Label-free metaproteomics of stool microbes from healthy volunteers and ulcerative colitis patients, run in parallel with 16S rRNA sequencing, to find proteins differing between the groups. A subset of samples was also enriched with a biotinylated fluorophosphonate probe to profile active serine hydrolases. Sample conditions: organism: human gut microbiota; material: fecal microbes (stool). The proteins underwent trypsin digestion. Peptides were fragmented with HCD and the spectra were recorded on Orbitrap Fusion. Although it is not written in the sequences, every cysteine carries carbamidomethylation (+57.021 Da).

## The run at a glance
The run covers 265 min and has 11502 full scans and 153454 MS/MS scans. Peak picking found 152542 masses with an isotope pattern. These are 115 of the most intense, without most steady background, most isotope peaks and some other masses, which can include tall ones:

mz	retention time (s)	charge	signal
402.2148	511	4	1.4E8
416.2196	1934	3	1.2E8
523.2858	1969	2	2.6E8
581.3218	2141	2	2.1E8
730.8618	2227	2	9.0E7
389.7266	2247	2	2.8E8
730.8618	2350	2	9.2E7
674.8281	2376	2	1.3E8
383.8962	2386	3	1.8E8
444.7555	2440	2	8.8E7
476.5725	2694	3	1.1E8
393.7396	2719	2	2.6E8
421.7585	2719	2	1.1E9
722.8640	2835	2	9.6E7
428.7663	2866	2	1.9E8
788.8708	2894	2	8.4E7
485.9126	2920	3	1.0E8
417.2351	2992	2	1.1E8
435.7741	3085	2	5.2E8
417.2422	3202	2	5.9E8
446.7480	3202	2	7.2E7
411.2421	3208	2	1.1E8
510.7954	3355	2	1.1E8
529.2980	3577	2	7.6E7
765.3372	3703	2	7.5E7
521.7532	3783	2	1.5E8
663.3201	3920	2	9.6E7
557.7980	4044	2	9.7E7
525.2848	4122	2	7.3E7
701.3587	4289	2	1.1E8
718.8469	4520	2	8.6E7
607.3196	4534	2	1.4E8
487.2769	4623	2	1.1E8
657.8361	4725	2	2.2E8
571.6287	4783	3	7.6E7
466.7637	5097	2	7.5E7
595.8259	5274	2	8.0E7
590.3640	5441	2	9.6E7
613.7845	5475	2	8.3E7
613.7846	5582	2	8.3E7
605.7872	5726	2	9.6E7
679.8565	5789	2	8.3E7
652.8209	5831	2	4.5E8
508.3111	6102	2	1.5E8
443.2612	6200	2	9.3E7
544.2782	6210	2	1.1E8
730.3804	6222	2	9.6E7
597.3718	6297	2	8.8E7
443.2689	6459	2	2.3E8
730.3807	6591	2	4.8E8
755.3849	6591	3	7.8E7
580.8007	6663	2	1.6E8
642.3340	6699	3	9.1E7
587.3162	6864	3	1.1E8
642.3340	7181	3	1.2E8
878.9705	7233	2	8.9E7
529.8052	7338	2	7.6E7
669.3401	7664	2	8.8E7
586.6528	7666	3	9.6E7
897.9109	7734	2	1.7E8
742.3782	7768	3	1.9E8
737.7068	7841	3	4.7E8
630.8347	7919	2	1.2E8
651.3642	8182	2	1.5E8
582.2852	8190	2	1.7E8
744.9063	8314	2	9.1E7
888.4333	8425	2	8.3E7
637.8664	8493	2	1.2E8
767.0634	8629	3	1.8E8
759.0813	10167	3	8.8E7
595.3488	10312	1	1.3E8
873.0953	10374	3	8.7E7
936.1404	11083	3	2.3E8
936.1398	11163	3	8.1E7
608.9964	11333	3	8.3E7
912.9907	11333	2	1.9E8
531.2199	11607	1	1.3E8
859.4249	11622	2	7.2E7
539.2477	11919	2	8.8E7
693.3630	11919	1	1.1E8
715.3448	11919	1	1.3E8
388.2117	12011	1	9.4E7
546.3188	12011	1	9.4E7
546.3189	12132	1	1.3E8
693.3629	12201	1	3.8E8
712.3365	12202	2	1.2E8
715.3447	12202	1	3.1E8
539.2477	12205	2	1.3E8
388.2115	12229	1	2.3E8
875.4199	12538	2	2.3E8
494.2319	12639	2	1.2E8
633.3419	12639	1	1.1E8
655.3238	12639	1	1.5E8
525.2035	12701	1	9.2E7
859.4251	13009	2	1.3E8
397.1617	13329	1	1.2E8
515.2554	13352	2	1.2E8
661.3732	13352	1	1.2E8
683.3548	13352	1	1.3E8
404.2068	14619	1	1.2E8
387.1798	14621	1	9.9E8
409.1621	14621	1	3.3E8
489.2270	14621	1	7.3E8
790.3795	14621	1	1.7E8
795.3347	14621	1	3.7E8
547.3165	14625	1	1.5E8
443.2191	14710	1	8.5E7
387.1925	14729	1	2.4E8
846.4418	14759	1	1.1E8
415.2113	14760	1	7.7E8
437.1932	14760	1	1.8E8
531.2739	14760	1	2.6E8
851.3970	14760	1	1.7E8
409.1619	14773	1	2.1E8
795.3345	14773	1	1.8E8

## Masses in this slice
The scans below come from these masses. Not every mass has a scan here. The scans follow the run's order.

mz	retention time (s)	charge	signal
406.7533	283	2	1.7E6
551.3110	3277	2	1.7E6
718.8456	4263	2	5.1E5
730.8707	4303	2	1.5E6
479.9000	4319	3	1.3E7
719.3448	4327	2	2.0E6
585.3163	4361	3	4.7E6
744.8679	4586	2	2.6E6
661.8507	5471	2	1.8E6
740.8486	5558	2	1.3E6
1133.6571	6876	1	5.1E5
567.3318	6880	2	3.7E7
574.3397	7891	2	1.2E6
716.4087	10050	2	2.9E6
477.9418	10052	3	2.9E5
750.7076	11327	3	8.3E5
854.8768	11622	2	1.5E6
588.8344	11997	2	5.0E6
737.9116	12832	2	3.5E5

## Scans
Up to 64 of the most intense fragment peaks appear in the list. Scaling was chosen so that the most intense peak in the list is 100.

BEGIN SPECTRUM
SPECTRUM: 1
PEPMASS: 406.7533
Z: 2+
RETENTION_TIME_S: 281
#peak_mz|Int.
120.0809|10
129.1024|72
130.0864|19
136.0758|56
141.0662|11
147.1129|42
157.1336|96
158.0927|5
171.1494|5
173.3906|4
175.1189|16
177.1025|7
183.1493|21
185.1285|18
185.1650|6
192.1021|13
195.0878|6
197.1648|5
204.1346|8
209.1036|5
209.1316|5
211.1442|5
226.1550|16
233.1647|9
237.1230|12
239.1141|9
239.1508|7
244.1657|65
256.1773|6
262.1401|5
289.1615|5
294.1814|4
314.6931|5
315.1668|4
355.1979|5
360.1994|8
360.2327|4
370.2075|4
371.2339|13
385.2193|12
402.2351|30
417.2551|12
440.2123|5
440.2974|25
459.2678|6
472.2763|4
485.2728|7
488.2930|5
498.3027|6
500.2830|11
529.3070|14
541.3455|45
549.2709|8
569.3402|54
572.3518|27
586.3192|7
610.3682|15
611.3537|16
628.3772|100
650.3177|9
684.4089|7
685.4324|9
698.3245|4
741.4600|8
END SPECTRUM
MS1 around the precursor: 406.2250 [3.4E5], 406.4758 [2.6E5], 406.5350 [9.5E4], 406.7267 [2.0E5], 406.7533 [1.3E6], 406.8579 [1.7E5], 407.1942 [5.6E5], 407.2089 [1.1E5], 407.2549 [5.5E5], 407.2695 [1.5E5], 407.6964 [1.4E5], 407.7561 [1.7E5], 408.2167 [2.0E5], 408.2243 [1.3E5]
Likeliest peptide: AIVREPK
Reliability: 99%
Explained peaks: y1-H2O = 129.1024, y1-NH3 = 130.0864, y1 = 147.1129, a2 = 157.1336, b2 = 185.1285, y2-H2O = 226.1550, y2 = 244.1657, int(VR) = 256.1773, y5(2+) = 314.6931, y3-H2O = 355.1979, y6(2+) = 371.2339, int(VRE) = 385.2193, b4 = 440.2974, int(IVRE) = 498.3027, y4 = 529.3070, a5 = 541.3455, b5 = 569.3402, y5-H2O = 610.3682, y5-NH3 = 611.3537, y5 = 628.3772, y6 = 741.4600

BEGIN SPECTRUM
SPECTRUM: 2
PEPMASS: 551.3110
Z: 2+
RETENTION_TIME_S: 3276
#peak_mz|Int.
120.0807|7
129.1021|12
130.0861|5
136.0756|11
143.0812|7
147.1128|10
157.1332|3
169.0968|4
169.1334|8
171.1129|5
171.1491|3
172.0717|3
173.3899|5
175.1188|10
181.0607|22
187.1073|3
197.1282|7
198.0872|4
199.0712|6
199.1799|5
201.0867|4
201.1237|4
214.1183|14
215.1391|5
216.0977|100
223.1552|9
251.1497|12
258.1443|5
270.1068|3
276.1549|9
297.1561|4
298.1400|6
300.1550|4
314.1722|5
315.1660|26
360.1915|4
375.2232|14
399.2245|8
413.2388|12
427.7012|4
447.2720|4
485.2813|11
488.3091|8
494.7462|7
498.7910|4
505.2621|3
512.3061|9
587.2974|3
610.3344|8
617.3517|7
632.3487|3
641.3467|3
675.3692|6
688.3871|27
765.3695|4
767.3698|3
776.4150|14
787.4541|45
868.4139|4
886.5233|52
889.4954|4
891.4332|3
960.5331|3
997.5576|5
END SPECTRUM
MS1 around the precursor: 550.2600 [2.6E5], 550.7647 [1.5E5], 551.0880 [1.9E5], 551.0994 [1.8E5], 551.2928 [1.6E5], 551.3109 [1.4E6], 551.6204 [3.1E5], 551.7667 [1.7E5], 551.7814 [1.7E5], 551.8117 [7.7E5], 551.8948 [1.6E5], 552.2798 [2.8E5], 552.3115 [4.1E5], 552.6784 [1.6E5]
Likeliest peptide: (carb)-AVTVAVEELK
Reliability: 75%
Could also be: (carb)-AVTVAVELEK (5%)
These differ by one swap of neighbours.
Explained peaks (best match): y1-H2O = 129.1021, y1-NH3 = 130.0861, y1 = 147.1128, b2 = 214.1183, b3-H2O = 297.1561, int(AVE) = 300.1550, b3 = 315.1660, int(VAVE) = 399.2245, y5 = 617.3517, y6 = 688.3871, y7 = 787.4541

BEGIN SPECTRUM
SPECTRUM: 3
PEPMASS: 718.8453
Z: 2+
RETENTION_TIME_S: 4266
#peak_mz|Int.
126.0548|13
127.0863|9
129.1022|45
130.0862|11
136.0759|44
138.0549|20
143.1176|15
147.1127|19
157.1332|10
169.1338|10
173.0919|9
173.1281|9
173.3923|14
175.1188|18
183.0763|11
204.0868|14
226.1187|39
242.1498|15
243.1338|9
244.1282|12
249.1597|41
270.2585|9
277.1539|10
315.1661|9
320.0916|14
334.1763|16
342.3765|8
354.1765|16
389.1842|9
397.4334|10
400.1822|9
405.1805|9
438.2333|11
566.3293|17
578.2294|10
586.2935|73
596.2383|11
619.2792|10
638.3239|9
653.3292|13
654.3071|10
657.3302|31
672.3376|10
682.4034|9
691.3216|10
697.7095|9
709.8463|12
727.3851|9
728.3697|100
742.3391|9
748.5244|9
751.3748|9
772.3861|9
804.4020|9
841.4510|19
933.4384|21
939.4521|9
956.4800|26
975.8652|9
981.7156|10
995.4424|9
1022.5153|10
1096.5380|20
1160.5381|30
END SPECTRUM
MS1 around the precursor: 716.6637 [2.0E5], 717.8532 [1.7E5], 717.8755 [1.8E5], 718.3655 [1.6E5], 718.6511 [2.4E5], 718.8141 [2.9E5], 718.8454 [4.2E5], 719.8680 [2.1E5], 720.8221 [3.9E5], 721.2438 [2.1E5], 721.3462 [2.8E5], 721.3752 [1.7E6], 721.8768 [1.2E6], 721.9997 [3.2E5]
Likeliest peptide: LYGM(ox)DIAAPGAGER
Reliability: 99%
Explained peaks: Y immonium = 136.0759, y1 = 175.1188, int(APG) = 226.1187, a2 = 249.1597, b2 = 277.1539, int(GM(ox)D) = 320.0916, b3 = 334.1763, b5-H2O = 578.2294, y6 = 586.2935, b5 = 596.2383, y7 = 657.3302, prec-H2O(2+) = 709.8463, y8 = 728.3697, y9 = 841.4510, y10-NH3 = 939.4521, y10 = 956.4800, y12-CH4SO = 1096.5380, y12 = 1160.5381

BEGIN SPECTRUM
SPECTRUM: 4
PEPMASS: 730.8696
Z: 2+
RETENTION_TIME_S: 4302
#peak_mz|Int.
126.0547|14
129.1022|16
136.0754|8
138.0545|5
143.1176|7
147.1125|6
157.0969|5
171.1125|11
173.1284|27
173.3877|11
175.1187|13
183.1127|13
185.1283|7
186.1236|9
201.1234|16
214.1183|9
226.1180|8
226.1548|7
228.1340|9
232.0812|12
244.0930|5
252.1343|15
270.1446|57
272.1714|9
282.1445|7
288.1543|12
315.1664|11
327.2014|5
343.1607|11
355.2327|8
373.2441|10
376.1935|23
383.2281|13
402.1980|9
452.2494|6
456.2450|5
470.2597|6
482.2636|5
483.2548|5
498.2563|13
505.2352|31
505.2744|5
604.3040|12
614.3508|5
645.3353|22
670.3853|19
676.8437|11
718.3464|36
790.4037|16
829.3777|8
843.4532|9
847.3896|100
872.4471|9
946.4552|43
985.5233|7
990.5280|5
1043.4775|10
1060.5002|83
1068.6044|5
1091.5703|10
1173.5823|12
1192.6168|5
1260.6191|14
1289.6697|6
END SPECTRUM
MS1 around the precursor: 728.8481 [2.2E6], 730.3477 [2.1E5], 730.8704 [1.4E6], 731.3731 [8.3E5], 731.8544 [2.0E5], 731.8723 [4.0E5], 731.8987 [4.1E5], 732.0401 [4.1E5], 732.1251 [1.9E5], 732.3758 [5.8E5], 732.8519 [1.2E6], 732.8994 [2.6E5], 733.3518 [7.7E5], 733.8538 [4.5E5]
Likeliest peptide: LSSINVENVESNR
Reliability: 99%
Explained peaks: a2 = 173.1284, y1 = 175.1187, b2-H2O = 183.1127, int(NV-CO) = 186.1236, b2 = 201.1234, int(NV) = 214.1183, int(IN) = 228.1340, int(EN) = 244.0930, b3-H2O = 270.1446, b3 = 288.1543, int(SIN) = 315.1664, int(INV) = 327.2014, int(NVE) = 343.1607, y3 = 376.1935, b4-H2O = 383.2281, int(SSIN) = 402.1980, int(INVE) = 456.2450, b5-NH3 = 498.2563, y4 = 505.2352, y5 = 604.3040, b6 = 614.3508, y6 = 718.3464, y7-H2O = 829.3777, y7 = 847.3896, y8 = 946.4552, y9-NH3 = 1043.4775, y9 = 1060.5002, y10 = 1173.5823, y11 = 1260.6191

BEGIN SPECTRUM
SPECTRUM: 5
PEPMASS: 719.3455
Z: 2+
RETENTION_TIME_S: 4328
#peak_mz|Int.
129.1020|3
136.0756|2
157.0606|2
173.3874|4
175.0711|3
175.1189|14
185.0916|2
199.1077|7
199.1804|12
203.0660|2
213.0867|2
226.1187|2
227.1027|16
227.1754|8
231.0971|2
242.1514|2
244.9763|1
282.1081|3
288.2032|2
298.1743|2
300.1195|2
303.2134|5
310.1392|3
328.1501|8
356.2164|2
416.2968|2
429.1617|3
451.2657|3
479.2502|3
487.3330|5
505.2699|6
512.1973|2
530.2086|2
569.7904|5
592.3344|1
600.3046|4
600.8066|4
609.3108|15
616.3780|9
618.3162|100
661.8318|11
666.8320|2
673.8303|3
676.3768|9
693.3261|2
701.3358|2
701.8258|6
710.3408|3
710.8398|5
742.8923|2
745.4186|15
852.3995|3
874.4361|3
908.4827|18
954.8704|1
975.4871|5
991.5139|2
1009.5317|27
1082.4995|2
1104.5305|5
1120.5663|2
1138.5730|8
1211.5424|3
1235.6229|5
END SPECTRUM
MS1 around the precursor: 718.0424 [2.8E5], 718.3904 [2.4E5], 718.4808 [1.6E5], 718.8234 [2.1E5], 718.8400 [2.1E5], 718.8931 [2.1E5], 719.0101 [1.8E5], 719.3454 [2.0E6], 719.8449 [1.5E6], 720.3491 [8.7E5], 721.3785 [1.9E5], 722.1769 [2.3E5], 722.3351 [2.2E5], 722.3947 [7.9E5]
Likeliest peptide: DSPETYEEALKR
Reliability: 99%
Explained peaks: Y immonium = 136.0756, a2 = 175.0711, y1 = 175.1189, int(SP) = 185.0916, int(PE-CO) = 199.1077, b2 = 203.0660, int(ET-H2O) = 213.0867, int(PE) = 227.1027, int(ET) = 231.0971, b3-H2O = 282.1081, b3 = 300.1195, y2 = 303.2134, int(PET-H2O) = 310.1392, int(PET) = 328.1501, y3 = 416.2968, b4 = 429.1617, y4 = 487.3330, y8(2+) = 505.2699, b5-H2O = 512.1973, b5 = 530.2086, y9(2+) = 569.7904, y10-H2O(2+) = 609.3108, y5 = 616.3780, y10(2+) = 618.3162, y11(2+) = 661.8318, prec-H2O(2+) = 710.3408, prec-H2O(2+) iso1 = 710.8398, y6 = 745.4186, y7 = 908.4827, y8-H2O = 991.5139, y8 = 1009.5317, y9-H2O = 1120.5663, y9 = 1138.5730, y10 = 1235.6229

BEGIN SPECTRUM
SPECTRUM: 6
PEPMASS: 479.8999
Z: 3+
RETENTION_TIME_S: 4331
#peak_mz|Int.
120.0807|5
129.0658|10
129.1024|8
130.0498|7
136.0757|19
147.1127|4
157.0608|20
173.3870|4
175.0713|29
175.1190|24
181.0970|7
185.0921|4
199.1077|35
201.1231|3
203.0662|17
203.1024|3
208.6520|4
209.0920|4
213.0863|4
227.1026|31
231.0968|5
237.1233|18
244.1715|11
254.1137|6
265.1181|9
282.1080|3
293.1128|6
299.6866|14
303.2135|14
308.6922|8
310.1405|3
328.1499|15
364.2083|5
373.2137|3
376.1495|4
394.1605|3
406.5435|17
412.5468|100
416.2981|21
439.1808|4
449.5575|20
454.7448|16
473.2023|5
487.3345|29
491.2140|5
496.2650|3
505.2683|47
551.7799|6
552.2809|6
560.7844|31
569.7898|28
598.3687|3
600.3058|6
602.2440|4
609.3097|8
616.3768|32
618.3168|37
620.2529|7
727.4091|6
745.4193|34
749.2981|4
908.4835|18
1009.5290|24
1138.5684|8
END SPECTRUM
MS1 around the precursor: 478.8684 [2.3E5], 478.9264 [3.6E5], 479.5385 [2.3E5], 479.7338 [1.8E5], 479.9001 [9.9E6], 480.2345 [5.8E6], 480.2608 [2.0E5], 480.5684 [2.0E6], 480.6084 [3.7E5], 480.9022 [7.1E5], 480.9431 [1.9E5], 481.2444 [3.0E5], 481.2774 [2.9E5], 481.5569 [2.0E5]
The same neutral mass as scan 5, in a different charge state and at about the same time. Recurring here: that scan's y5, y6, y7, y8, y8(2+), y9, y9(2+) and y10(2+).
Likeliest peptide: DSPETYEEALKR
Reliability: 99%
Explained peaks: Y immonium = 136.0757, a2 = 175.0713, y1 = 175.1190, int(SP) = 185.0921, int(PE-CO) = 199.1077, b2 = 203.0662, int(ET-CO) = 203.1024, y3(2+) = 208.6520, int(PE-H2O) = 209.0920, int(ET-H2O) = 213.0863, int(PE) = 227.1026, int(ET) = 231.0968, int(TY-CO) = 237.1233, y4(2+) = 244.1715, int(TY) = 265.1181, b3-H2O = 282.1080, int(YE) = 293.1128, y5-H2O(2+) = 299.6866, y2 = 303.2135, y5(2+) = 308.6922, int(PET-H2O) = 310.1405, int(PET) = 328.1499, y6-H2O(2+) = 364.2083, y6(2+) = 373.2137, int(ETY-H2O) = 376.1495, int(ETY) = 394.1605, y10(3+) = 412.5468, y3 = 416.2981, y7(2+) = 454.7448, y4 = 487.3345, int(PETY) = 491.2140, y8-H2O(2+) = 496.2650, y8(2+) = 505.2683, y9-H2O(2+) = 560.7844, y9(2+) = 569.7898, y5-H2O = 598.3687, y10-H2O(2+) = 609.3097, y5 = 616.3768, y10(2+) = 618.3168, int(PETYE) = 620.2529, y6-H2O = 727.4091, y6 = 745.4193, int(PETYEE) = 749.2981, y7 = 908.4835, y8 = 1009.5290, y9 = 1138.5684

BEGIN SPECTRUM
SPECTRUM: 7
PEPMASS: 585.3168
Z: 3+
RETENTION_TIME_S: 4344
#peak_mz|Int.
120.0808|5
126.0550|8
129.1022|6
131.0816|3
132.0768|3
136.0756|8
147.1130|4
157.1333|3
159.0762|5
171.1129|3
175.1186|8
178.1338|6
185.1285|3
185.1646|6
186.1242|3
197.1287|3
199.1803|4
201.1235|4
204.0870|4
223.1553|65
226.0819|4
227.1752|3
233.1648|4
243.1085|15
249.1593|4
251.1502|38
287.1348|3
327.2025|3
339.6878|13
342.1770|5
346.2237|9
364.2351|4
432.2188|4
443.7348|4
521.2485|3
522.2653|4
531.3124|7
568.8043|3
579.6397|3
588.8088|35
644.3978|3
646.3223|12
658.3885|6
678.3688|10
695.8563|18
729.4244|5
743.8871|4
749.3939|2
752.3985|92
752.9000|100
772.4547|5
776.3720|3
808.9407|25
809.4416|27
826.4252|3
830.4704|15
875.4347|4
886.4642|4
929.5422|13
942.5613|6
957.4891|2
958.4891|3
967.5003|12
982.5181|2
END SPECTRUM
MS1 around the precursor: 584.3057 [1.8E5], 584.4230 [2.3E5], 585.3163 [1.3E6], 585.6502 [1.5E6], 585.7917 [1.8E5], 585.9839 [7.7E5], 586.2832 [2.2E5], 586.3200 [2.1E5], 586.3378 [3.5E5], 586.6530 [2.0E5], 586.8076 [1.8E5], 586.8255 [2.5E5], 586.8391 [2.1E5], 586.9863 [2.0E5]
Likeliest peptide: HILVDGNIVDRPSYR
Reliability: 99%
Explained peaks: Y immonium = 136.0756, y1 = 175.1186, int(IL-CO) = 199.1803, a2 = 223.1553, int(IL) = 227.1752, b2 = 251.1502, int(NIV) = 327.2025, y5(2+) = 339.6878, b3-H2O = 346.2237, b3 = 364.2351, y4 = 522.2653, prec-NH3(3+) = 579.6397, y10(2+) = 588.8088, y11(2+) = 646.3223, y5 = 678.3688, y12(2+) = 695.8563, y13-NH3(2+) = 743.8871, b7 = 749.3939, y13(2+) = 752.3985, y13(2+) iso1 = 752.9000, y6-NH3 = 776.3720, y14(2+) = 808.9407, y14(2+) iso1 = 809.4416, y7-NH3 = 875.4347

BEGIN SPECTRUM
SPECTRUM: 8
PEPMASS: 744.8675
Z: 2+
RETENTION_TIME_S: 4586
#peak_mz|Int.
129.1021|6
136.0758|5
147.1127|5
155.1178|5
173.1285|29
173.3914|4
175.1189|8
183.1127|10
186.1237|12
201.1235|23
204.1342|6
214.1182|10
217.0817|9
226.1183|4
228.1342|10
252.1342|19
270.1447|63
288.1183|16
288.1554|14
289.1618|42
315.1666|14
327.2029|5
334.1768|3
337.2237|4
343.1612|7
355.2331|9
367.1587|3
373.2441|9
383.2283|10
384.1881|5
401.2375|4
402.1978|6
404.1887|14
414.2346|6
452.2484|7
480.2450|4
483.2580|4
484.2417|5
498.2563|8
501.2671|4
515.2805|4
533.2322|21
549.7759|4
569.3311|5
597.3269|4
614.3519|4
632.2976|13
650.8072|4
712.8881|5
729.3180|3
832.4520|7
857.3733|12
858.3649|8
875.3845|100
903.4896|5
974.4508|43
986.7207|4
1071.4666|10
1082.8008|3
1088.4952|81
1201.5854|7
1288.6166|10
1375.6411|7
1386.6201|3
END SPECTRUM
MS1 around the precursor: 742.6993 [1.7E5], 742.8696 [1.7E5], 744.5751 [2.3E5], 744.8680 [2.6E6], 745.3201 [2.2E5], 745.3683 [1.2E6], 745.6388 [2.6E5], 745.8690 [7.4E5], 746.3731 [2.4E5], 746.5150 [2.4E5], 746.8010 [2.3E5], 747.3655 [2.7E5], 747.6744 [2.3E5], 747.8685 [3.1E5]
Against scan 4, the neutral mass is about 28.00 Da heavier. Shared peaks include scan 4's b2, b3, b6 and y1. Moved by the same mass: scan 4's y3 to 404.1887, y4 to 533.2322, y5 to 632.2976, y7 to 875.3845, y8 to 974.4508.
Likeliest peptide: LSSINVENVES(fo)NR
Reliability: 90%
Explained peaks: a2 = 173.1285, y1 = 175.1189, b2-H2O = 183.1127, int(NV-CO) = 186.1237, b2 = 201.1235, int(NV) = 214.1182, int(IN) = 228.1342, b3-H2O = 270.1447, b3 = 288.1554, y2 = 289.1618, int(SIN) = 315.1666, int(INV) = 327.2029, int(NVE) = 343.1612, a4 = 373.2441, b4-H2O = 383.2283, b4 = 401.2375, int(SSIN) = 402.1978, y3 = 404.1887, int(SINV) = 414.2346, b5-NH3 = 498.2563, b5 = 515.2805, y4 = 533.2322, b6-NH3 = 597.3269, b6 = 614.3519, y5 = 632.2976, y6-NH3 = 729.3180, y7-H2O = 857.3733, y7-NH3 = 858.3649, y7 = 875.3845, y8 = 974.4508, y9-NH3 = 1071.4666, y9 = 1088.4952, y10 = 1201.5854, y11 = 1288.6166, y12 = 1375.6411

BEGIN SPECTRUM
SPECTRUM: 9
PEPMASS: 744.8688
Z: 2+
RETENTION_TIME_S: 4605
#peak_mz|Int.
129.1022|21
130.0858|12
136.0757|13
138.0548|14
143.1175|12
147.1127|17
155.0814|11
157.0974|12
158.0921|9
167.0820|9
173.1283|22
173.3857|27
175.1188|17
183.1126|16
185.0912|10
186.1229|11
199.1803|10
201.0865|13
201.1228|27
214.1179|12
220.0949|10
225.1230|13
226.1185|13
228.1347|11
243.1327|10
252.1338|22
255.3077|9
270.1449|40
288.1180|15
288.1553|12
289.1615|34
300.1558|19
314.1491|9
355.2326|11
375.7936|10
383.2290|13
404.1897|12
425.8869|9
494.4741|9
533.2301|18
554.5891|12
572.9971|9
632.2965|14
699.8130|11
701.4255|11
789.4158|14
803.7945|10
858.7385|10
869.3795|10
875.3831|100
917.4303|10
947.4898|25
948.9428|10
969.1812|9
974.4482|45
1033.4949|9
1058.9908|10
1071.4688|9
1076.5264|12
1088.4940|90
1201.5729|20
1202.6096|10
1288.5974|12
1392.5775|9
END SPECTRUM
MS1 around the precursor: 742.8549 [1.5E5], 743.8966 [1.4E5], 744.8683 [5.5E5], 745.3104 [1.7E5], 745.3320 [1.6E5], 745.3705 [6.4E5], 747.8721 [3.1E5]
The same precursor as scan 8 and at about the same time. Recurring here: scan 8's y3, y4, y5, y7, y8, y9, y10 and y11.
Likeliest peptide: LSSINVENVES(fo)NR
Reliability: 90%
Explained peaks: y1-NH3 = 158.0921, a2 = 173.1283, y1 = 175.1188, b2-H2O = 183.1126, int(NV-CO) = 186.1229, b2 = 201.1228, int(NV) = 214.1179, int(IN) = 228.1347, b3-H2O = 270.1449, b3 = 288.1553, y2 = 289.1615, b4-H2O = 383.2290, y3 = 404.1897, y4 = 533.2301, y5 = 632.2965, y7 = 875.3831, y8 = 974.4482, y9-NH3 = 1071.4688, y9 = 1088.4940, y10 = 1201.5729, y11 = 1288.5974

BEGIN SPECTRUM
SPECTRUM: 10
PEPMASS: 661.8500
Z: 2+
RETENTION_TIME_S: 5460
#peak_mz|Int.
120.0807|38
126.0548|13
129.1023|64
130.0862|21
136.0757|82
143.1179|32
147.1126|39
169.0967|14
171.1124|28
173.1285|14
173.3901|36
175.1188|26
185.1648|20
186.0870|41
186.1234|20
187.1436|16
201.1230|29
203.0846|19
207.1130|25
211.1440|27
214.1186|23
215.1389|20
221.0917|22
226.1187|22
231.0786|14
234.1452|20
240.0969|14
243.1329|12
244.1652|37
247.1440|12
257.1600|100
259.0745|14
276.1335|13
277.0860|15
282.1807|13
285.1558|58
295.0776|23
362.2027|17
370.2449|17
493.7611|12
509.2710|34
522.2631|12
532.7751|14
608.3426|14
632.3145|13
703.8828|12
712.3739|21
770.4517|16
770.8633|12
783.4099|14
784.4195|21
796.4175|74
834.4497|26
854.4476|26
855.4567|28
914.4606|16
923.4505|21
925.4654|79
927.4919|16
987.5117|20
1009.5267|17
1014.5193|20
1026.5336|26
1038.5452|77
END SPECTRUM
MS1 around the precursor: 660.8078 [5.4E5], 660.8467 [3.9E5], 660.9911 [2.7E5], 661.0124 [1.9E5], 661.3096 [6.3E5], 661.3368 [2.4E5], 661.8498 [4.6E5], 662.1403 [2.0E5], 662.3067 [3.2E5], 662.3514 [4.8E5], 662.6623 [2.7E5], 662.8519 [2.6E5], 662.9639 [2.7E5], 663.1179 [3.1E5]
Likeliest peptide: AGGVLESTVFQSK
Reliability: 99%
Explained peaks: F immonium = 120.0807, y1-H2O = 129.1023, y1-NH3 = 130.0862, y1 = 147.1126, b3 = 186.0870, int(GGV) = 214.1186, y2 = 234.1452, a4 = 257.1600, b4 = 285.1558, y3 = 362.2027, y4 = 509.2710, y5 = 608.3426, y7 = 796.4175, y8 = 925.4654, y9 = 1038.5452

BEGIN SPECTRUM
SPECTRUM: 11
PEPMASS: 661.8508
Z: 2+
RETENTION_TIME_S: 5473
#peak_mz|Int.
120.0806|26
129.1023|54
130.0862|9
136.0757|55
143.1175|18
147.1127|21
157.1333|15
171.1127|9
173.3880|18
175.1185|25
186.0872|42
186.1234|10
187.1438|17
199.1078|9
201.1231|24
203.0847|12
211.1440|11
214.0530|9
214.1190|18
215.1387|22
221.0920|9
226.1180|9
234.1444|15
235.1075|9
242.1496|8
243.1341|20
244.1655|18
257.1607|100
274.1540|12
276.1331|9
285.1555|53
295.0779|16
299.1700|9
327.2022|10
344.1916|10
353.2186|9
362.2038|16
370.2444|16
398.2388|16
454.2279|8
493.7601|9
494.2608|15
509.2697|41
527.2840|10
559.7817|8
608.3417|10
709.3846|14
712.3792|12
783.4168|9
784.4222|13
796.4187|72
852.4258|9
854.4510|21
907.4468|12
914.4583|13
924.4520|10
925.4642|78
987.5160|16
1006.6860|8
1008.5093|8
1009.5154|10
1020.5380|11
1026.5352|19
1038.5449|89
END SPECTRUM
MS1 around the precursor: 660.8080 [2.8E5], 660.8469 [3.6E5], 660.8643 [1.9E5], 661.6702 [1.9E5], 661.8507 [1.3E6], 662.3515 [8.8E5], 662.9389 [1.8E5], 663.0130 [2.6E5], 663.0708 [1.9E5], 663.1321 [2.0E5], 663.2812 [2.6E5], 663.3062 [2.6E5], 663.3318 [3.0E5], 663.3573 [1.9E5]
Same precursor as scan 10 and at about the same time. Recurring here: scan 10's y1, y2, y3, y4, y5, y7, y8 and y9.
Likeliest peptide: AGGVLESTVFQSK
Reliability: 99%
Explained peaks: F immonium = 120.0806, y1-H2O = 129.1023, y1-NH3 = 130.0862, y1 = 147.1127, b3 = 186.0872, int(TV) = 201.1231, int(GGV) = 214.1190, int(LE-CO) = 215.1387, y2 = 234.1444, int(LE) = 243.1341, a4 = 257.1607, int(FQ) = 276.1331, b4 = 285.1555, int(GGVL) = 327.2022, y3-H2O = 344.1916, y3 = 362.2038, a5 = 370.2444, b5 = 398.2388, y8-H2O(2+) = 454.2279, y4 = 509.2697, b6 = 527.2840, y5 = 608.3417, y6 = 709.3846, y7 = 796.4187, y8-H2O = 907.4468, y8 = 925.4642, y9-H2O = 1020.5380, y9 = 1038.5449

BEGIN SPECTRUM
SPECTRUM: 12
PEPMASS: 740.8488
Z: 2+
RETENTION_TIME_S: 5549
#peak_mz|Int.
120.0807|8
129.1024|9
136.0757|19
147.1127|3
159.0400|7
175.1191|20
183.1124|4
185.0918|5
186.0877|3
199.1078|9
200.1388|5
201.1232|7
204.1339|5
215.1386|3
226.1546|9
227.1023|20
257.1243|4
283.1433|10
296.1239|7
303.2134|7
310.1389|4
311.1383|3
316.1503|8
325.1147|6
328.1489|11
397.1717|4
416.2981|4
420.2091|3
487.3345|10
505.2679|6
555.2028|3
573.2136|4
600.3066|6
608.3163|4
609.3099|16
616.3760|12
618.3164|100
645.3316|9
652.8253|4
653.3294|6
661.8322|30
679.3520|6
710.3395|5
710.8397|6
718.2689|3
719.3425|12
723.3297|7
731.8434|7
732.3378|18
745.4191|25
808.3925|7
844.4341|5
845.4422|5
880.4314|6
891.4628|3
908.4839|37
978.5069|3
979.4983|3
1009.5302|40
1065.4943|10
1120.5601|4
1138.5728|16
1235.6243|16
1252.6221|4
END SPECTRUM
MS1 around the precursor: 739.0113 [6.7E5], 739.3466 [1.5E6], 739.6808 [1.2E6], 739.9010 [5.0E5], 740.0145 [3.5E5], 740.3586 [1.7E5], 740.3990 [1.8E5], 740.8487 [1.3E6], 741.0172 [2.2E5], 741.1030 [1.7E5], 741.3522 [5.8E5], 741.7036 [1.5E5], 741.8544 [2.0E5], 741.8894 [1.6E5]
Against scan 6, the neutral mass is about 43.01 Da heavier. The peaks in common include that scan's y4, y5, y6, y7, y8, y8(2+), y9 and y10(2+).
Likeliest peptide: (carb)-DSPETYEEALKR
Reliability: 90%
Explained peaks: Y immonium = 136.0757, b1 = 159.0400, y1 = 175.1191, int(SP) = 185.0918, int(PE-CO) = 199.1078, int(PE) = 227.1023, y2 = 303.2134, int(PET-H2O) = 310.1389, b3-H2O = 325.1147, int(PET) = 328.1489, y3 = 416.2981, y4 = 487.3345, y8(2+) = 505.2679, b5-H2O = 555.2028, b5 = 573.2136, y10-H2O(2+) = 609.3099, y5 = 616.3760, y10(2+) = 618.3164, y11-H2O(2+) = 652.8253, y11-H2O(2+) iso1 = 653.3294, y11(2+) = 661.8322, b6-H2O = 718.2689, prec-H2O(2+) = 731.8434, prec-NH3(2+) = 732.3378, y6 = 745.4191, y7-NH3 = 891.4628, y7 = 908.4839, y8 = 1009.5302, y9-H2O = 1120.5601, y9 = 1138.5728, y10 = 1235.6243

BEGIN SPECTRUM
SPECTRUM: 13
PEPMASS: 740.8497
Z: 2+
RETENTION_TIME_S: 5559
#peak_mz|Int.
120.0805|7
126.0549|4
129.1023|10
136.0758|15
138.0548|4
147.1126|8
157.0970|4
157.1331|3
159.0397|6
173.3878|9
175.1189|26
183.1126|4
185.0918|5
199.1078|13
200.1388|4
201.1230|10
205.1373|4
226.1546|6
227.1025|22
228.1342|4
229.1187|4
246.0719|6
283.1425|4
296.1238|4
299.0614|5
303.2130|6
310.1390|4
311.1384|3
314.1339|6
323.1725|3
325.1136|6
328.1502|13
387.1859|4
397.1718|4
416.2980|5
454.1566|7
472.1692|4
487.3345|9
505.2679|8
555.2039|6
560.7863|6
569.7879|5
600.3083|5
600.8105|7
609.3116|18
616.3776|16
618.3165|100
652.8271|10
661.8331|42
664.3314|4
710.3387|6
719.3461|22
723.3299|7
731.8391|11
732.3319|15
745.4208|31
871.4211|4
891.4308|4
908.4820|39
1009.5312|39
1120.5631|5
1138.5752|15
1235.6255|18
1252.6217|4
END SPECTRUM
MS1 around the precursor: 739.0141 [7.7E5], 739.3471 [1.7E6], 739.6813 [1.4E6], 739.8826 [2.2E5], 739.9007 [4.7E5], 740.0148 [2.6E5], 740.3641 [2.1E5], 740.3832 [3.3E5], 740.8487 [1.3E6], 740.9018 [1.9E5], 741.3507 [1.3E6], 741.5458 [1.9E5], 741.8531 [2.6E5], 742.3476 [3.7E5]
The same precursor as scan 12 and at about the same time. Shared peaks include that scan's y6, y7, y8, y8(2+), y9, y10, y10(2+) and y11(2+).
Likeliest peptide: (carb)-DSPETYEEALKR
Reliability: 85%
Explained peaks: Y immonium = 136.0758, int(SP-CO) = 157.0970, b1 = 159.0397, y1 = 175.1189, int(SP) = 185.0918, int(PE-CO) = 199.1078, int(PE) = 227.1025, b2 = 246.0719, int(SPE-H2O) = 296.1238, y2 = 303.2130, int(PET-H2O) = 310.1390, int(SPE) = 314.1339, b3-H2O = 325.1136, int(PET) = 328.1502, y3 = 416.2980, b4-H2O = 454.1566, b4 = 472.1692, y4 = 487.3345, y8(2+) = 505.2679, b5-H2O = 555.2039, y9-H2O(2+) = 560.7863, y9(2+) = 569.7879, y10-H2O(2+) = 609.3116, y5 = 616.3776, y10(2+) = 618.3165, y11-H2O(2+) = 652.8271, y11(2+) = 661.8331, prec-H2O(2+) = 731.8391, prec-NH3(2+) = 732.3319, y6 = 745.4208, y7 = 908.4820, y8 = 1009.5312, y9-H2O = 1120.5631, y9 = 1138.5752, y10 = 1235.6255

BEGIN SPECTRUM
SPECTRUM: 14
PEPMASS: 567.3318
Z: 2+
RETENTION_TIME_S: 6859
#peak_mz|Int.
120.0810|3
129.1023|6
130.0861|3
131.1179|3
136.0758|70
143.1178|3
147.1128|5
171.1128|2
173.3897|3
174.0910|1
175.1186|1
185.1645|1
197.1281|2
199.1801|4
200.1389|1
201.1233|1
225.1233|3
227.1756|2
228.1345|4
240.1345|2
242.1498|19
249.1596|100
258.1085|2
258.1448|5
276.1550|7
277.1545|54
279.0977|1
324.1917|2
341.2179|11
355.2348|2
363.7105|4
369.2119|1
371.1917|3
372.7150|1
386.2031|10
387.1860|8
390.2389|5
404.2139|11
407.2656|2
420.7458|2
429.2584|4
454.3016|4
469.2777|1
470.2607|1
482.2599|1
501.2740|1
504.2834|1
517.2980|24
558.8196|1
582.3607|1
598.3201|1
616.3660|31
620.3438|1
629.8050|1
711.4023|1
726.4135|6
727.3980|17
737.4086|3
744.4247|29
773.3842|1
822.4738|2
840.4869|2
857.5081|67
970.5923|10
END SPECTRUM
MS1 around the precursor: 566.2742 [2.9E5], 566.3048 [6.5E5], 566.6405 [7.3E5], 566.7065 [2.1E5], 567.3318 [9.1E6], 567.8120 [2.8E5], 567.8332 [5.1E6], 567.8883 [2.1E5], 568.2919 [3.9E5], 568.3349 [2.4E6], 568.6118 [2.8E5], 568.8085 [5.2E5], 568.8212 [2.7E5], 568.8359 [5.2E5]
Likeliest peptide: YLLQVLQEK
Reliability: 99%
Explained peaks: y1-H2O = 129.1023, y1-NH3 = 130.0861, Y immonium = 136.0758, y1 = 147.1128, int(LL-CO) = 199.1801, int(QV-CO) = 200.1389, int(LL) = 227.1756, int(QV) = 228.1345, int(LQ) = 242.1498, a2 = 249.1596, int(QE) = 258.1085, y2-H2O = 258.1448, y2 = 276.1550, b2 = 277.1545, int(LQV) = 341.2179, int(LLQ) = 355.2348, y6-H2O(2+) = 363.7105, int(LQE) = 371.1917, y6(2+) = 372.7150, y3-H2O = 386.2031, y3-NH3 = 387.1860, b3 = 390.2389, y3 = 404.2139, y7-NH3(2+) = 420.7458, y7(2+) = 429.2584, int(LLQV) = 454.3016, int(QVLQ) = 469.2777, int(VLQE) = 470.2607, b4-NH3 = 501.2740, y4 = 517.2980, prec-NH3(2+) = 558.8196, y5 = 616.3660, y6-H2O = 726.4135, y6-NH3 = 727.3980, y6 = 744.4247, y7 = 857.5081, y8 = 970.5923

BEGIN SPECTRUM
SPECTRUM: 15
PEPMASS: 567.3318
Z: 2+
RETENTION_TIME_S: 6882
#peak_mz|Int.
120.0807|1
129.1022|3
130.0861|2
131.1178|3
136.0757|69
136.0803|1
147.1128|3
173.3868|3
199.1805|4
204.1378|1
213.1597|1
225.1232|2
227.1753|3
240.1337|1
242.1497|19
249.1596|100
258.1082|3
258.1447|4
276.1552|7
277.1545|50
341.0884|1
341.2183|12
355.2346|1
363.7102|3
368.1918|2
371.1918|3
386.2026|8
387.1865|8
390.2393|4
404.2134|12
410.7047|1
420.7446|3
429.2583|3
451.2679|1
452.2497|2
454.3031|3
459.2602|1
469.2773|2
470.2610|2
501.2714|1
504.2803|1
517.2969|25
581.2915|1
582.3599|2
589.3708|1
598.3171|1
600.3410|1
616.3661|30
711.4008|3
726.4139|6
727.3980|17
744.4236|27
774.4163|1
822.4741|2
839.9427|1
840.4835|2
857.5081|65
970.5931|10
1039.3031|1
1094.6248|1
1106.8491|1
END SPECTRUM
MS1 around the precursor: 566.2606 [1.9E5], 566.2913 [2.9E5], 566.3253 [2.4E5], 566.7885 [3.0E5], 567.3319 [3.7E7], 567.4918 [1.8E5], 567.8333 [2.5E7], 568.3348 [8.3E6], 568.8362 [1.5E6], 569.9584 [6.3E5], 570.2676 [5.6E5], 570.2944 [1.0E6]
The same precursor as scan 14 and at about the same time. Shared peaks include that scan's y2, y3, y4, y5, y6, y7, y7(2+) and y8.
Likeliest peptide: YLLQVLQEK
Reliability: 99%
Explained peaks: y1-H2O = 129.1022, y1-NH3 = 130.0861, Y immonium = 136.0757, y1 = 147.1128, int(LL-CO) = 199.1805, int(VL) = 213.1597, int(LL) = 227.1753, int(LQ) = 242.1497, a2 = 249.1596, int(QE) = 258.1082, y2-H2O = 258.1447, y2 = 276.1552, b2 = 277.1545, int(LQV) = 341.2183, int(LLQ) = 355.2346, y6-H2O(2+) = 363.7102, int(LQE) = 371.1918, y3-H2O = 386.2026, y3-NH3 = 387.1865, b3 = 390.2393, y3 = 404.2134, y7-NH3(2+) = 420.7446, y7(2+) = 429.2583, int(LLQV) = 454.3031, int(QVLQ) = 469.2773, int(VLQE) = 470.2610, b4-NH3 = 501.2714, y4 = 517.2969, b5-NH3 = 600.3410, y5 = 616.3661, y6-H2O = 726.4139, y6-NH3 = 727.3980, y6 = 744.4236, y7 = 857.5081, y8 = 970.5931

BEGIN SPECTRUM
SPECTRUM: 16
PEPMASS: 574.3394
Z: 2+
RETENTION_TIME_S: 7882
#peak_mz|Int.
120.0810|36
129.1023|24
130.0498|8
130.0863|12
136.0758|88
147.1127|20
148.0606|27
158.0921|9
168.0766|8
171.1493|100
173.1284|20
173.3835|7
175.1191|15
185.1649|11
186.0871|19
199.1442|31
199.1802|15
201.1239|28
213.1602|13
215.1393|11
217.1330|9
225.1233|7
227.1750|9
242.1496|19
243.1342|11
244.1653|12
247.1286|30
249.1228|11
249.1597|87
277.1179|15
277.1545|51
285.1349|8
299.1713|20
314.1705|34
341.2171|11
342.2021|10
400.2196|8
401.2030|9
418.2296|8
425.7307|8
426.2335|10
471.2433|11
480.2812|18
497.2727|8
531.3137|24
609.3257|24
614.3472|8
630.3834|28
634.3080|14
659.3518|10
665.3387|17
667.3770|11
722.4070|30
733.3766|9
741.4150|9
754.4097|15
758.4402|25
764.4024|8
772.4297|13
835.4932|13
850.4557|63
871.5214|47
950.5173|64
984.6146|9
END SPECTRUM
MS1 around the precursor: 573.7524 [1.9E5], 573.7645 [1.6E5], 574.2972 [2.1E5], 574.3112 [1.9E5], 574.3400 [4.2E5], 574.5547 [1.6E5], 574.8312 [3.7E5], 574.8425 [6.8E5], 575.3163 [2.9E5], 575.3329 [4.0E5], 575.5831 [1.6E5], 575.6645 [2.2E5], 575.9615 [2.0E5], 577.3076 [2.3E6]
Compared with scan 14, this peptide measures about 14.02 Da heavier. Shared peaks include that scan's b2 and y1. Shifted by that mass: scan 14's y3 to 418.2296, y4 to 531.3137, y5 to 630.3834, y6 to 758.4402, y7 to 871.5214.
Likeliest peptide: YLLQVLQE(me)K
Reliability: 90%
Explained peaks: y1-H2O = 129.1023, y1-NH3 = 130.0863, Y immonium = 136.0758, y1 = 147.1127, a2 = 249.1597, b2 = 277.1545, int(LQV) = 341.2171, y3-H2O = 400.2196, y3-NH3 = 401.2030, y3 = 418.2296, y4 = 531.3137, y5 = 630.3834, y6-NH3 = 741.4150, y6 = 758.4402, y7 = 871.5214, y8 = 984.6146

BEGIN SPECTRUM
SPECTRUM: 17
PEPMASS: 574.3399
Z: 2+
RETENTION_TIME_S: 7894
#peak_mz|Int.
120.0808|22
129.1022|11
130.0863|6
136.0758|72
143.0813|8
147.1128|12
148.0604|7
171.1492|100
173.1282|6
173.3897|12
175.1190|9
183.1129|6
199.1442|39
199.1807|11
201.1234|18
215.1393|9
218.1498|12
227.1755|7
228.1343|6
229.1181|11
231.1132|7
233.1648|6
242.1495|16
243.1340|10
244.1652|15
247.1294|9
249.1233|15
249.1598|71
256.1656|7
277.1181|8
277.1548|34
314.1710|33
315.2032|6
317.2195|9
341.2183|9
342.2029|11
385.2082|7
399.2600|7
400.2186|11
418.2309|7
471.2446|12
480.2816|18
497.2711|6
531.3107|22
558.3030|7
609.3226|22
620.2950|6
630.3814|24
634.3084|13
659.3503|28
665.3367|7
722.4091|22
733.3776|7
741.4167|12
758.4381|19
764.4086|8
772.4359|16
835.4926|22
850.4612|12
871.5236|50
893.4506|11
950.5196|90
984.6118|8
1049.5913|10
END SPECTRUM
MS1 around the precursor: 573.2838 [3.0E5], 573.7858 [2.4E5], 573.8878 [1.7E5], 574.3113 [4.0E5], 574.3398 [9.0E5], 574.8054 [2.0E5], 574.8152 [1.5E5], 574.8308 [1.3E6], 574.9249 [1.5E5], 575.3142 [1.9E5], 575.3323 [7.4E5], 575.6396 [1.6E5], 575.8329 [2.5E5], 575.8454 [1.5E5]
The same precursor as scan 16 and at about the same time. Recurring here: scan 16's b2, y1, y3, y4, y5, y6, y7 and y8.
Likeliest peptide: YLLQVLQE(me)K
Reliability: 90%
Explained peaks: y1-H2O = 129.1022, y1-NH3 = 130.0863, Y immonium = 136.0758, y1 = 147.1128, a2 = 249.1598, b2 = 277.1548, int(LQV) = 341.2183, int(LQE(me)) = 385.2082, y3-H2O = 400.2186, y3 = 418.2309, y4 = 531.3107, y5 = 630.3814, y6-NH3 = 741.4167, y6 = 758.4381, y7 = 871.5236, y8 = 984.6118

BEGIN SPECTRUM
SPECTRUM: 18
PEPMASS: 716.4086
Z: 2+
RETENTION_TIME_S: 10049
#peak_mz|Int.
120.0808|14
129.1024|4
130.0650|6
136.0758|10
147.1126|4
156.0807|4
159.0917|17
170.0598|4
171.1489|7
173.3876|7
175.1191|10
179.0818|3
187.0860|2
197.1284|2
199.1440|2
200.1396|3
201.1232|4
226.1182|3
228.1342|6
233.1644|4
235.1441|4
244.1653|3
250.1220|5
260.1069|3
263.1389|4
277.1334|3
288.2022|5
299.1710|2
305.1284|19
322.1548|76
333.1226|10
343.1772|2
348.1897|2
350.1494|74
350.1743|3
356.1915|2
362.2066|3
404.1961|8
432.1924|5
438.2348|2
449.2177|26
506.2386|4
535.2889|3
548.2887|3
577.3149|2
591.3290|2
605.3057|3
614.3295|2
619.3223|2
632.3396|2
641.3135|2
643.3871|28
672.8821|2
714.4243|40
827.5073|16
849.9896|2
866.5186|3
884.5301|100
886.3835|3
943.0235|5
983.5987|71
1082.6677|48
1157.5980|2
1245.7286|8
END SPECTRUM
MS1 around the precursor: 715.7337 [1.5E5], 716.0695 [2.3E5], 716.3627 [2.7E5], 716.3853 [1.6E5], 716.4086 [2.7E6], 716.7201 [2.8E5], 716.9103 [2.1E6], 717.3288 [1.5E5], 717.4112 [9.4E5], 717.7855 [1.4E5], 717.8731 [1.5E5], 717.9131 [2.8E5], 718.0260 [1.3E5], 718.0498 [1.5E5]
Likeliest peptide: WYVVGLAGNAILR
Reliability: 99%
Explained peaks: Y immonium = 136.0758, W immonium = 159.0917, int(VV-CO) = 171.1489, y1 = 175.1191, int(VV) = 199.1440, int(YV-CO) = 235.1441, int(YV) = 263.1389, y2 = 288.2022, int(NAI) = 299.1710, a2 = 322.1548, b2 = 350.1494, int(LAGN) = 356.1915, int(YVV) = 362.2066, b3 = 449.2177, b4 = 548.2887, a5 = 577.3149, b5 = 605.3057, y6 = 643.3871, y7 = 714.4243, y8 = 827.5073, y9 = 884.5301, y10 = 983.5987, y11 = 1082.6677, y12 = 1245.7286

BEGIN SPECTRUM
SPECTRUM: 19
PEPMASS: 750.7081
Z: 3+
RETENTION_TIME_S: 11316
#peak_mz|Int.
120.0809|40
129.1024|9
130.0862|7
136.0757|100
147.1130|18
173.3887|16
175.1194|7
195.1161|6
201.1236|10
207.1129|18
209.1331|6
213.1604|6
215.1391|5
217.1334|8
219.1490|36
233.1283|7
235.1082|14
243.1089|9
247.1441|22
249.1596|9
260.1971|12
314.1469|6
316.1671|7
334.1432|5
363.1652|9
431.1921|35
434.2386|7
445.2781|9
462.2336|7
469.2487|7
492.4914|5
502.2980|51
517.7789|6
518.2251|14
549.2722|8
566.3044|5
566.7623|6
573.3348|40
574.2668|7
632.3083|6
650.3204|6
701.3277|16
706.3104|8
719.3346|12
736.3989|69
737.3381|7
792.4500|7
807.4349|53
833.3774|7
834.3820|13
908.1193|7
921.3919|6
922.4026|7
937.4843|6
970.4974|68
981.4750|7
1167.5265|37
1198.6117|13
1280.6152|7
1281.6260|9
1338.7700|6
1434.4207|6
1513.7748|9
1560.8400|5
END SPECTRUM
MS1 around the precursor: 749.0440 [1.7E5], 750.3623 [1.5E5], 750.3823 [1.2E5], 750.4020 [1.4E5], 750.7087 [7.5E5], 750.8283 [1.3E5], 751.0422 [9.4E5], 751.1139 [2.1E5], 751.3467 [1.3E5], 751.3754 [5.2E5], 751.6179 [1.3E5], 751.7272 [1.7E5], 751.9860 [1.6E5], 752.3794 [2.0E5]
Likeliest peptide: not identified

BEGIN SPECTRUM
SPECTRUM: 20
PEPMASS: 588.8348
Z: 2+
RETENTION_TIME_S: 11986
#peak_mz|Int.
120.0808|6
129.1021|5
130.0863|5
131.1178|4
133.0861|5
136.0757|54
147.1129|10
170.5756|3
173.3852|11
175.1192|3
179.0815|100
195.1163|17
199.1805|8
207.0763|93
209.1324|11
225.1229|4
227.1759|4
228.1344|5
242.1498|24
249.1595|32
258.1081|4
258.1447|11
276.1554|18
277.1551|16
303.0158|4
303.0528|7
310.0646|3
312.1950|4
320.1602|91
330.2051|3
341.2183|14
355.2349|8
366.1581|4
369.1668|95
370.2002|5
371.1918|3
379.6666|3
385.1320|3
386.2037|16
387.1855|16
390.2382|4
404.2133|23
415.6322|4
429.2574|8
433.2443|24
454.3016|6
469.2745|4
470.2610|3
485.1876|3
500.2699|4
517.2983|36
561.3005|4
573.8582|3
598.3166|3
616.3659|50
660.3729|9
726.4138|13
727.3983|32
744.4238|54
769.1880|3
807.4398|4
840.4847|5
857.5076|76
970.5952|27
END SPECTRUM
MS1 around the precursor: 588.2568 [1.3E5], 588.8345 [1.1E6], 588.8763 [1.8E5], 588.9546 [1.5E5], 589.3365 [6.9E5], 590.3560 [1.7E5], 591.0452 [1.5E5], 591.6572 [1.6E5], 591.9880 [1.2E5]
Relative to scan 14, the neutral mass is about 43.01 Da heavier. Recurring here: that scan's y2, y3, y4, y5, y6, y7, y7(2+) and y8. Shifted by that mass: scan 14's b2 to 320.1602, b3 to 433.2443.
Likeliest peptide: (carb)-YLLQVLQEK
Reliability: 90%
Explained peaks: y1-H2O = 129.1021, y1-NH3 = 130.0863, Y immonium = 136.0757, y1 = 147.1129, a1 = 179.0815, int(LL-CO) = 199.1805, b1 = 207.0763, int(LL) = 227.1759, int(QV) = 228.1344, int(LQ) = 242.1498, int(QE) = 258.1081, y2-H2O = 258.1447, y2 = 276.1554, b2 = 320.1602, int(LQV) = 341.2183, int(LLQ) = 355.2349, int(LQE) = 371.1918, y3-H2O = 386.2037, y3-NH3 = 387.1855, y3 = 404.2133, y7(2+) = 429.2574, b3 = 433.2443, int(LLQV) = 454.3016, int(QVLQ) = 469.2745, int(VLQE) = 470.2610, y4-NH3 = 500.2699, y4 = 517.2983, b4 = 561.3005, y5 = 616.3659, b5 = 660.3729, y6-H2O = 726.4138, y6-NH3 = 727.3983, y6 = 744.4238, y7-NH3 = 840.4847, y7 = 857.5076, y8 = 970.5952

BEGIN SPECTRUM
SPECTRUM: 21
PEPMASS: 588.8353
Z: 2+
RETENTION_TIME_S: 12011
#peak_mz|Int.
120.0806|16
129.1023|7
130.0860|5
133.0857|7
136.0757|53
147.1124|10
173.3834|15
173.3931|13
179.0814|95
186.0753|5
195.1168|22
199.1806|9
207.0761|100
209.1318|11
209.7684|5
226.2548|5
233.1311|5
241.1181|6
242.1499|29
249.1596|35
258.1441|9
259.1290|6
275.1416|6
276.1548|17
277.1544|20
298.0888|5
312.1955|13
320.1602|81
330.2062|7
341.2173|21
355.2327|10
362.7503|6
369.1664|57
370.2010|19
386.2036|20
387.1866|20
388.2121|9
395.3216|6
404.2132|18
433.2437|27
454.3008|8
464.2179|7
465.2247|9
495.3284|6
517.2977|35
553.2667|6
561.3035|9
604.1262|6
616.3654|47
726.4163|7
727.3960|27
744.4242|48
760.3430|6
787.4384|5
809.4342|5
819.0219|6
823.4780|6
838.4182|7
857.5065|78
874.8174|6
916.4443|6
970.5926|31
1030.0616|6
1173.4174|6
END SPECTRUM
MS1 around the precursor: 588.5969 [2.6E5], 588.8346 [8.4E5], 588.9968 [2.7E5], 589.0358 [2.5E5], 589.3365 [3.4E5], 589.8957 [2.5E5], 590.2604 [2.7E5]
The same precursor as scan 20 and at about the same time. Recurring here: that scan's y1, y2, y3, y4, y5, y6, y7 and y8.
Likeliest peptide: (carb)-YLLQVLQEK
Reliability: 90%
Explained peaks: y1-H2O = 129.1023, y1-NH3 = 130.0860, Y immonium = 136.0757, y1 = 147.1124, a1 = 179.0814, b1 = 207.0761, int(LQ) = 242.1499, y2-H2O = 258.1441, y2-NH3 = 259.1290, y2 = 276.1548, b2 = 320.1602, int(LQV) = 341.2173, int(LLQ) = 355.2327, y3-H2O = 386.2036, y3-NH3 = 387.1866, y3 = 404.2132, b3 = 433.2437, int(LLQV) = 454.3008, y4 = 517.2977, b4 = 561.3035, y5 = 616.3654, y6-H2O = 726.4163, y6-NH3 = 727.3960, y6 = 744.4242, y7 = 857.5065, y8 = 970.5926

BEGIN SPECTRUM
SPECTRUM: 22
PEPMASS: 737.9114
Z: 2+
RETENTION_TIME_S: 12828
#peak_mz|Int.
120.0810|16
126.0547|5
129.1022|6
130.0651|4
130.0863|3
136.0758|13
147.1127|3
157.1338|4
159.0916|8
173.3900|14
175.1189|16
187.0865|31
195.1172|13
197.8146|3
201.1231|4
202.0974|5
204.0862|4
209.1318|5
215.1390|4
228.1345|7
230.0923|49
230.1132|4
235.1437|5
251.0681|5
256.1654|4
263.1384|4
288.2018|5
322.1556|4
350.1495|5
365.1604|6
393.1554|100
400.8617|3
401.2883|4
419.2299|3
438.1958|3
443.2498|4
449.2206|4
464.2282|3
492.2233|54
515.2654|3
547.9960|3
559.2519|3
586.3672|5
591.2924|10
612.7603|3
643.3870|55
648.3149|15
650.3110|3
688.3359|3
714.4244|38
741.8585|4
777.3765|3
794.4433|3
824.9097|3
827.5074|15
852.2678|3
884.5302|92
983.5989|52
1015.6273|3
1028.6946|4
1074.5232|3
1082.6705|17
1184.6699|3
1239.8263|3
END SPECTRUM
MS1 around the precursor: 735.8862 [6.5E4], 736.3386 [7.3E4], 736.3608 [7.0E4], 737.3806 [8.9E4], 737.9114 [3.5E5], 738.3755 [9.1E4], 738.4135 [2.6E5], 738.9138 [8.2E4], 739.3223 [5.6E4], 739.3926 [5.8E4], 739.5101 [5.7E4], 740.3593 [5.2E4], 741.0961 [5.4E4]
Against scan 18, this peptide measures about 43.01 Da heavier. Shared peaks include that scan's y1, y2, y6, y7, y8, y9, y10 and y11. Shifted by that mass: that scan's b2 to 393.1554, b3 to 492.2233, b4 to 591.2924, b5 to 648.3149.
Likeliest peptide: (carb)-WYVVGLAGNAILR
Reliability: 90%
Explained peaks: Y immonium = 136.0758, W immonium = 159.0916, y1 = 175.1189, a1 = 202.0974, b1 = 230.0923, int(YV-CO) = 235.1437, int(VVG) = 256.1654, int(YV) = 263.1384, y2 = 288.2018, a2 = 365.1604, b2 = 393.1554, y3 = 401.2883, int(YVVG) = 419.2299, a3 = 464.2282, b3 = 492.2233, y5 = 586.3672, b4 = 591.2924, y6 = 643.3870, b5 = 648.3149, y7 = 714.4244, y8 = 827.5074, y9 = 884.5302, y10 = 983.5989, y11 = 1082.6705

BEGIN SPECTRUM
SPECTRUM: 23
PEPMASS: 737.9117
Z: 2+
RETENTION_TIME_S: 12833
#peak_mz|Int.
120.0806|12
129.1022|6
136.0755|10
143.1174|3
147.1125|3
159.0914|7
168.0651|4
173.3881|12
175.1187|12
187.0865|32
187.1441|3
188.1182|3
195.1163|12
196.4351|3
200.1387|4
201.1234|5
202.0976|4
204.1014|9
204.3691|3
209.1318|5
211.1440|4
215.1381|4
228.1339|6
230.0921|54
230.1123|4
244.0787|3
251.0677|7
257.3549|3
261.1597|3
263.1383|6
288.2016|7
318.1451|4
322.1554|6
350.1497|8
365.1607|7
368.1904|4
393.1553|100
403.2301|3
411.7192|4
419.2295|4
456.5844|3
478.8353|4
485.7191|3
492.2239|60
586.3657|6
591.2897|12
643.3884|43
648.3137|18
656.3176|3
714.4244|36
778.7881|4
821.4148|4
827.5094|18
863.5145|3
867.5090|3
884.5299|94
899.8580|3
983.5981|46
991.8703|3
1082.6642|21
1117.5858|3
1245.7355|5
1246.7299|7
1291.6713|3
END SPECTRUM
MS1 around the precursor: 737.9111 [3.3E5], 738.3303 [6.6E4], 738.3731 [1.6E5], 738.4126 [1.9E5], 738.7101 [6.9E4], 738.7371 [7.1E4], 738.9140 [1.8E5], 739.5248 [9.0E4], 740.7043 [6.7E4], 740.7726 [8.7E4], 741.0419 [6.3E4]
The same precursor as scan 22 and at about the same time. The peaks in common include that scan's y2, y5, y6, y7, y8, y9, y10 and y11.
Likeliest peptide: (carb)-WYVVGLAGNAILR
Reliability: 90%
Explained peaks: Y immonium = 136.0755, W immonium = 159.0914, y1 = 175.1187, a1 = 202.0976, b1 = 230.0921, int(YV) = 263.1383, y2 = 288.2016, a2 = 365.1607, b2 = 393.1553, int(YVVG) = 419.2295, b3 = 492.2239, y5 = 586.3657, b4 = 591.2897, y6 = 643.3884, b5 = 648.3137, y7 = 714.4244, y8 = 827.5094, y9-NH3 = 867.5090, y9 = 884.5299, y10 = 983.5981, y11 = 1082.6642, y12 = 1245.7355, y12 iso1 = 1246.7299

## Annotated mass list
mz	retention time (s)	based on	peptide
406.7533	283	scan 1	AIVREPK
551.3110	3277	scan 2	(carb)-AVTVAVEELK (uncertain)
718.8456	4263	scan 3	LYGM(ox)DIAAPGAGER
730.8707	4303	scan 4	LSSINVENVESNR
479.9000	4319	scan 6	DSPETYEEALKR
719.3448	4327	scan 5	DSPETYEEALKR
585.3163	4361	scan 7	HILVDGNIVDRPSYR
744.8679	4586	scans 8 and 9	LSSINVENVES(fo)NR
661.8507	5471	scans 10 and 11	AGGVLESTVFQSK
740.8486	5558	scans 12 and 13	(carb)-DSPETYEEALKR
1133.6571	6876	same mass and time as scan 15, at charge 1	YLLQVLQEK
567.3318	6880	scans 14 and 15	YLLQVLQEK
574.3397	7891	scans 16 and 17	YLLQVLQE(me)K
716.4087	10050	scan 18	WYVVGLAGNAILR
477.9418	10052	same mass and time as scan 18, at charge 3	WYVVGLAGNAILR
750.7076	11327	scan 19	unknown
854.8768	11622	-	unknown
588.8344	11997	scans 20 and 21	(carb)-YLLQVLQEK
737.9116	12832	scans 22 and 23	(carb)-WYVVGLAGNAILR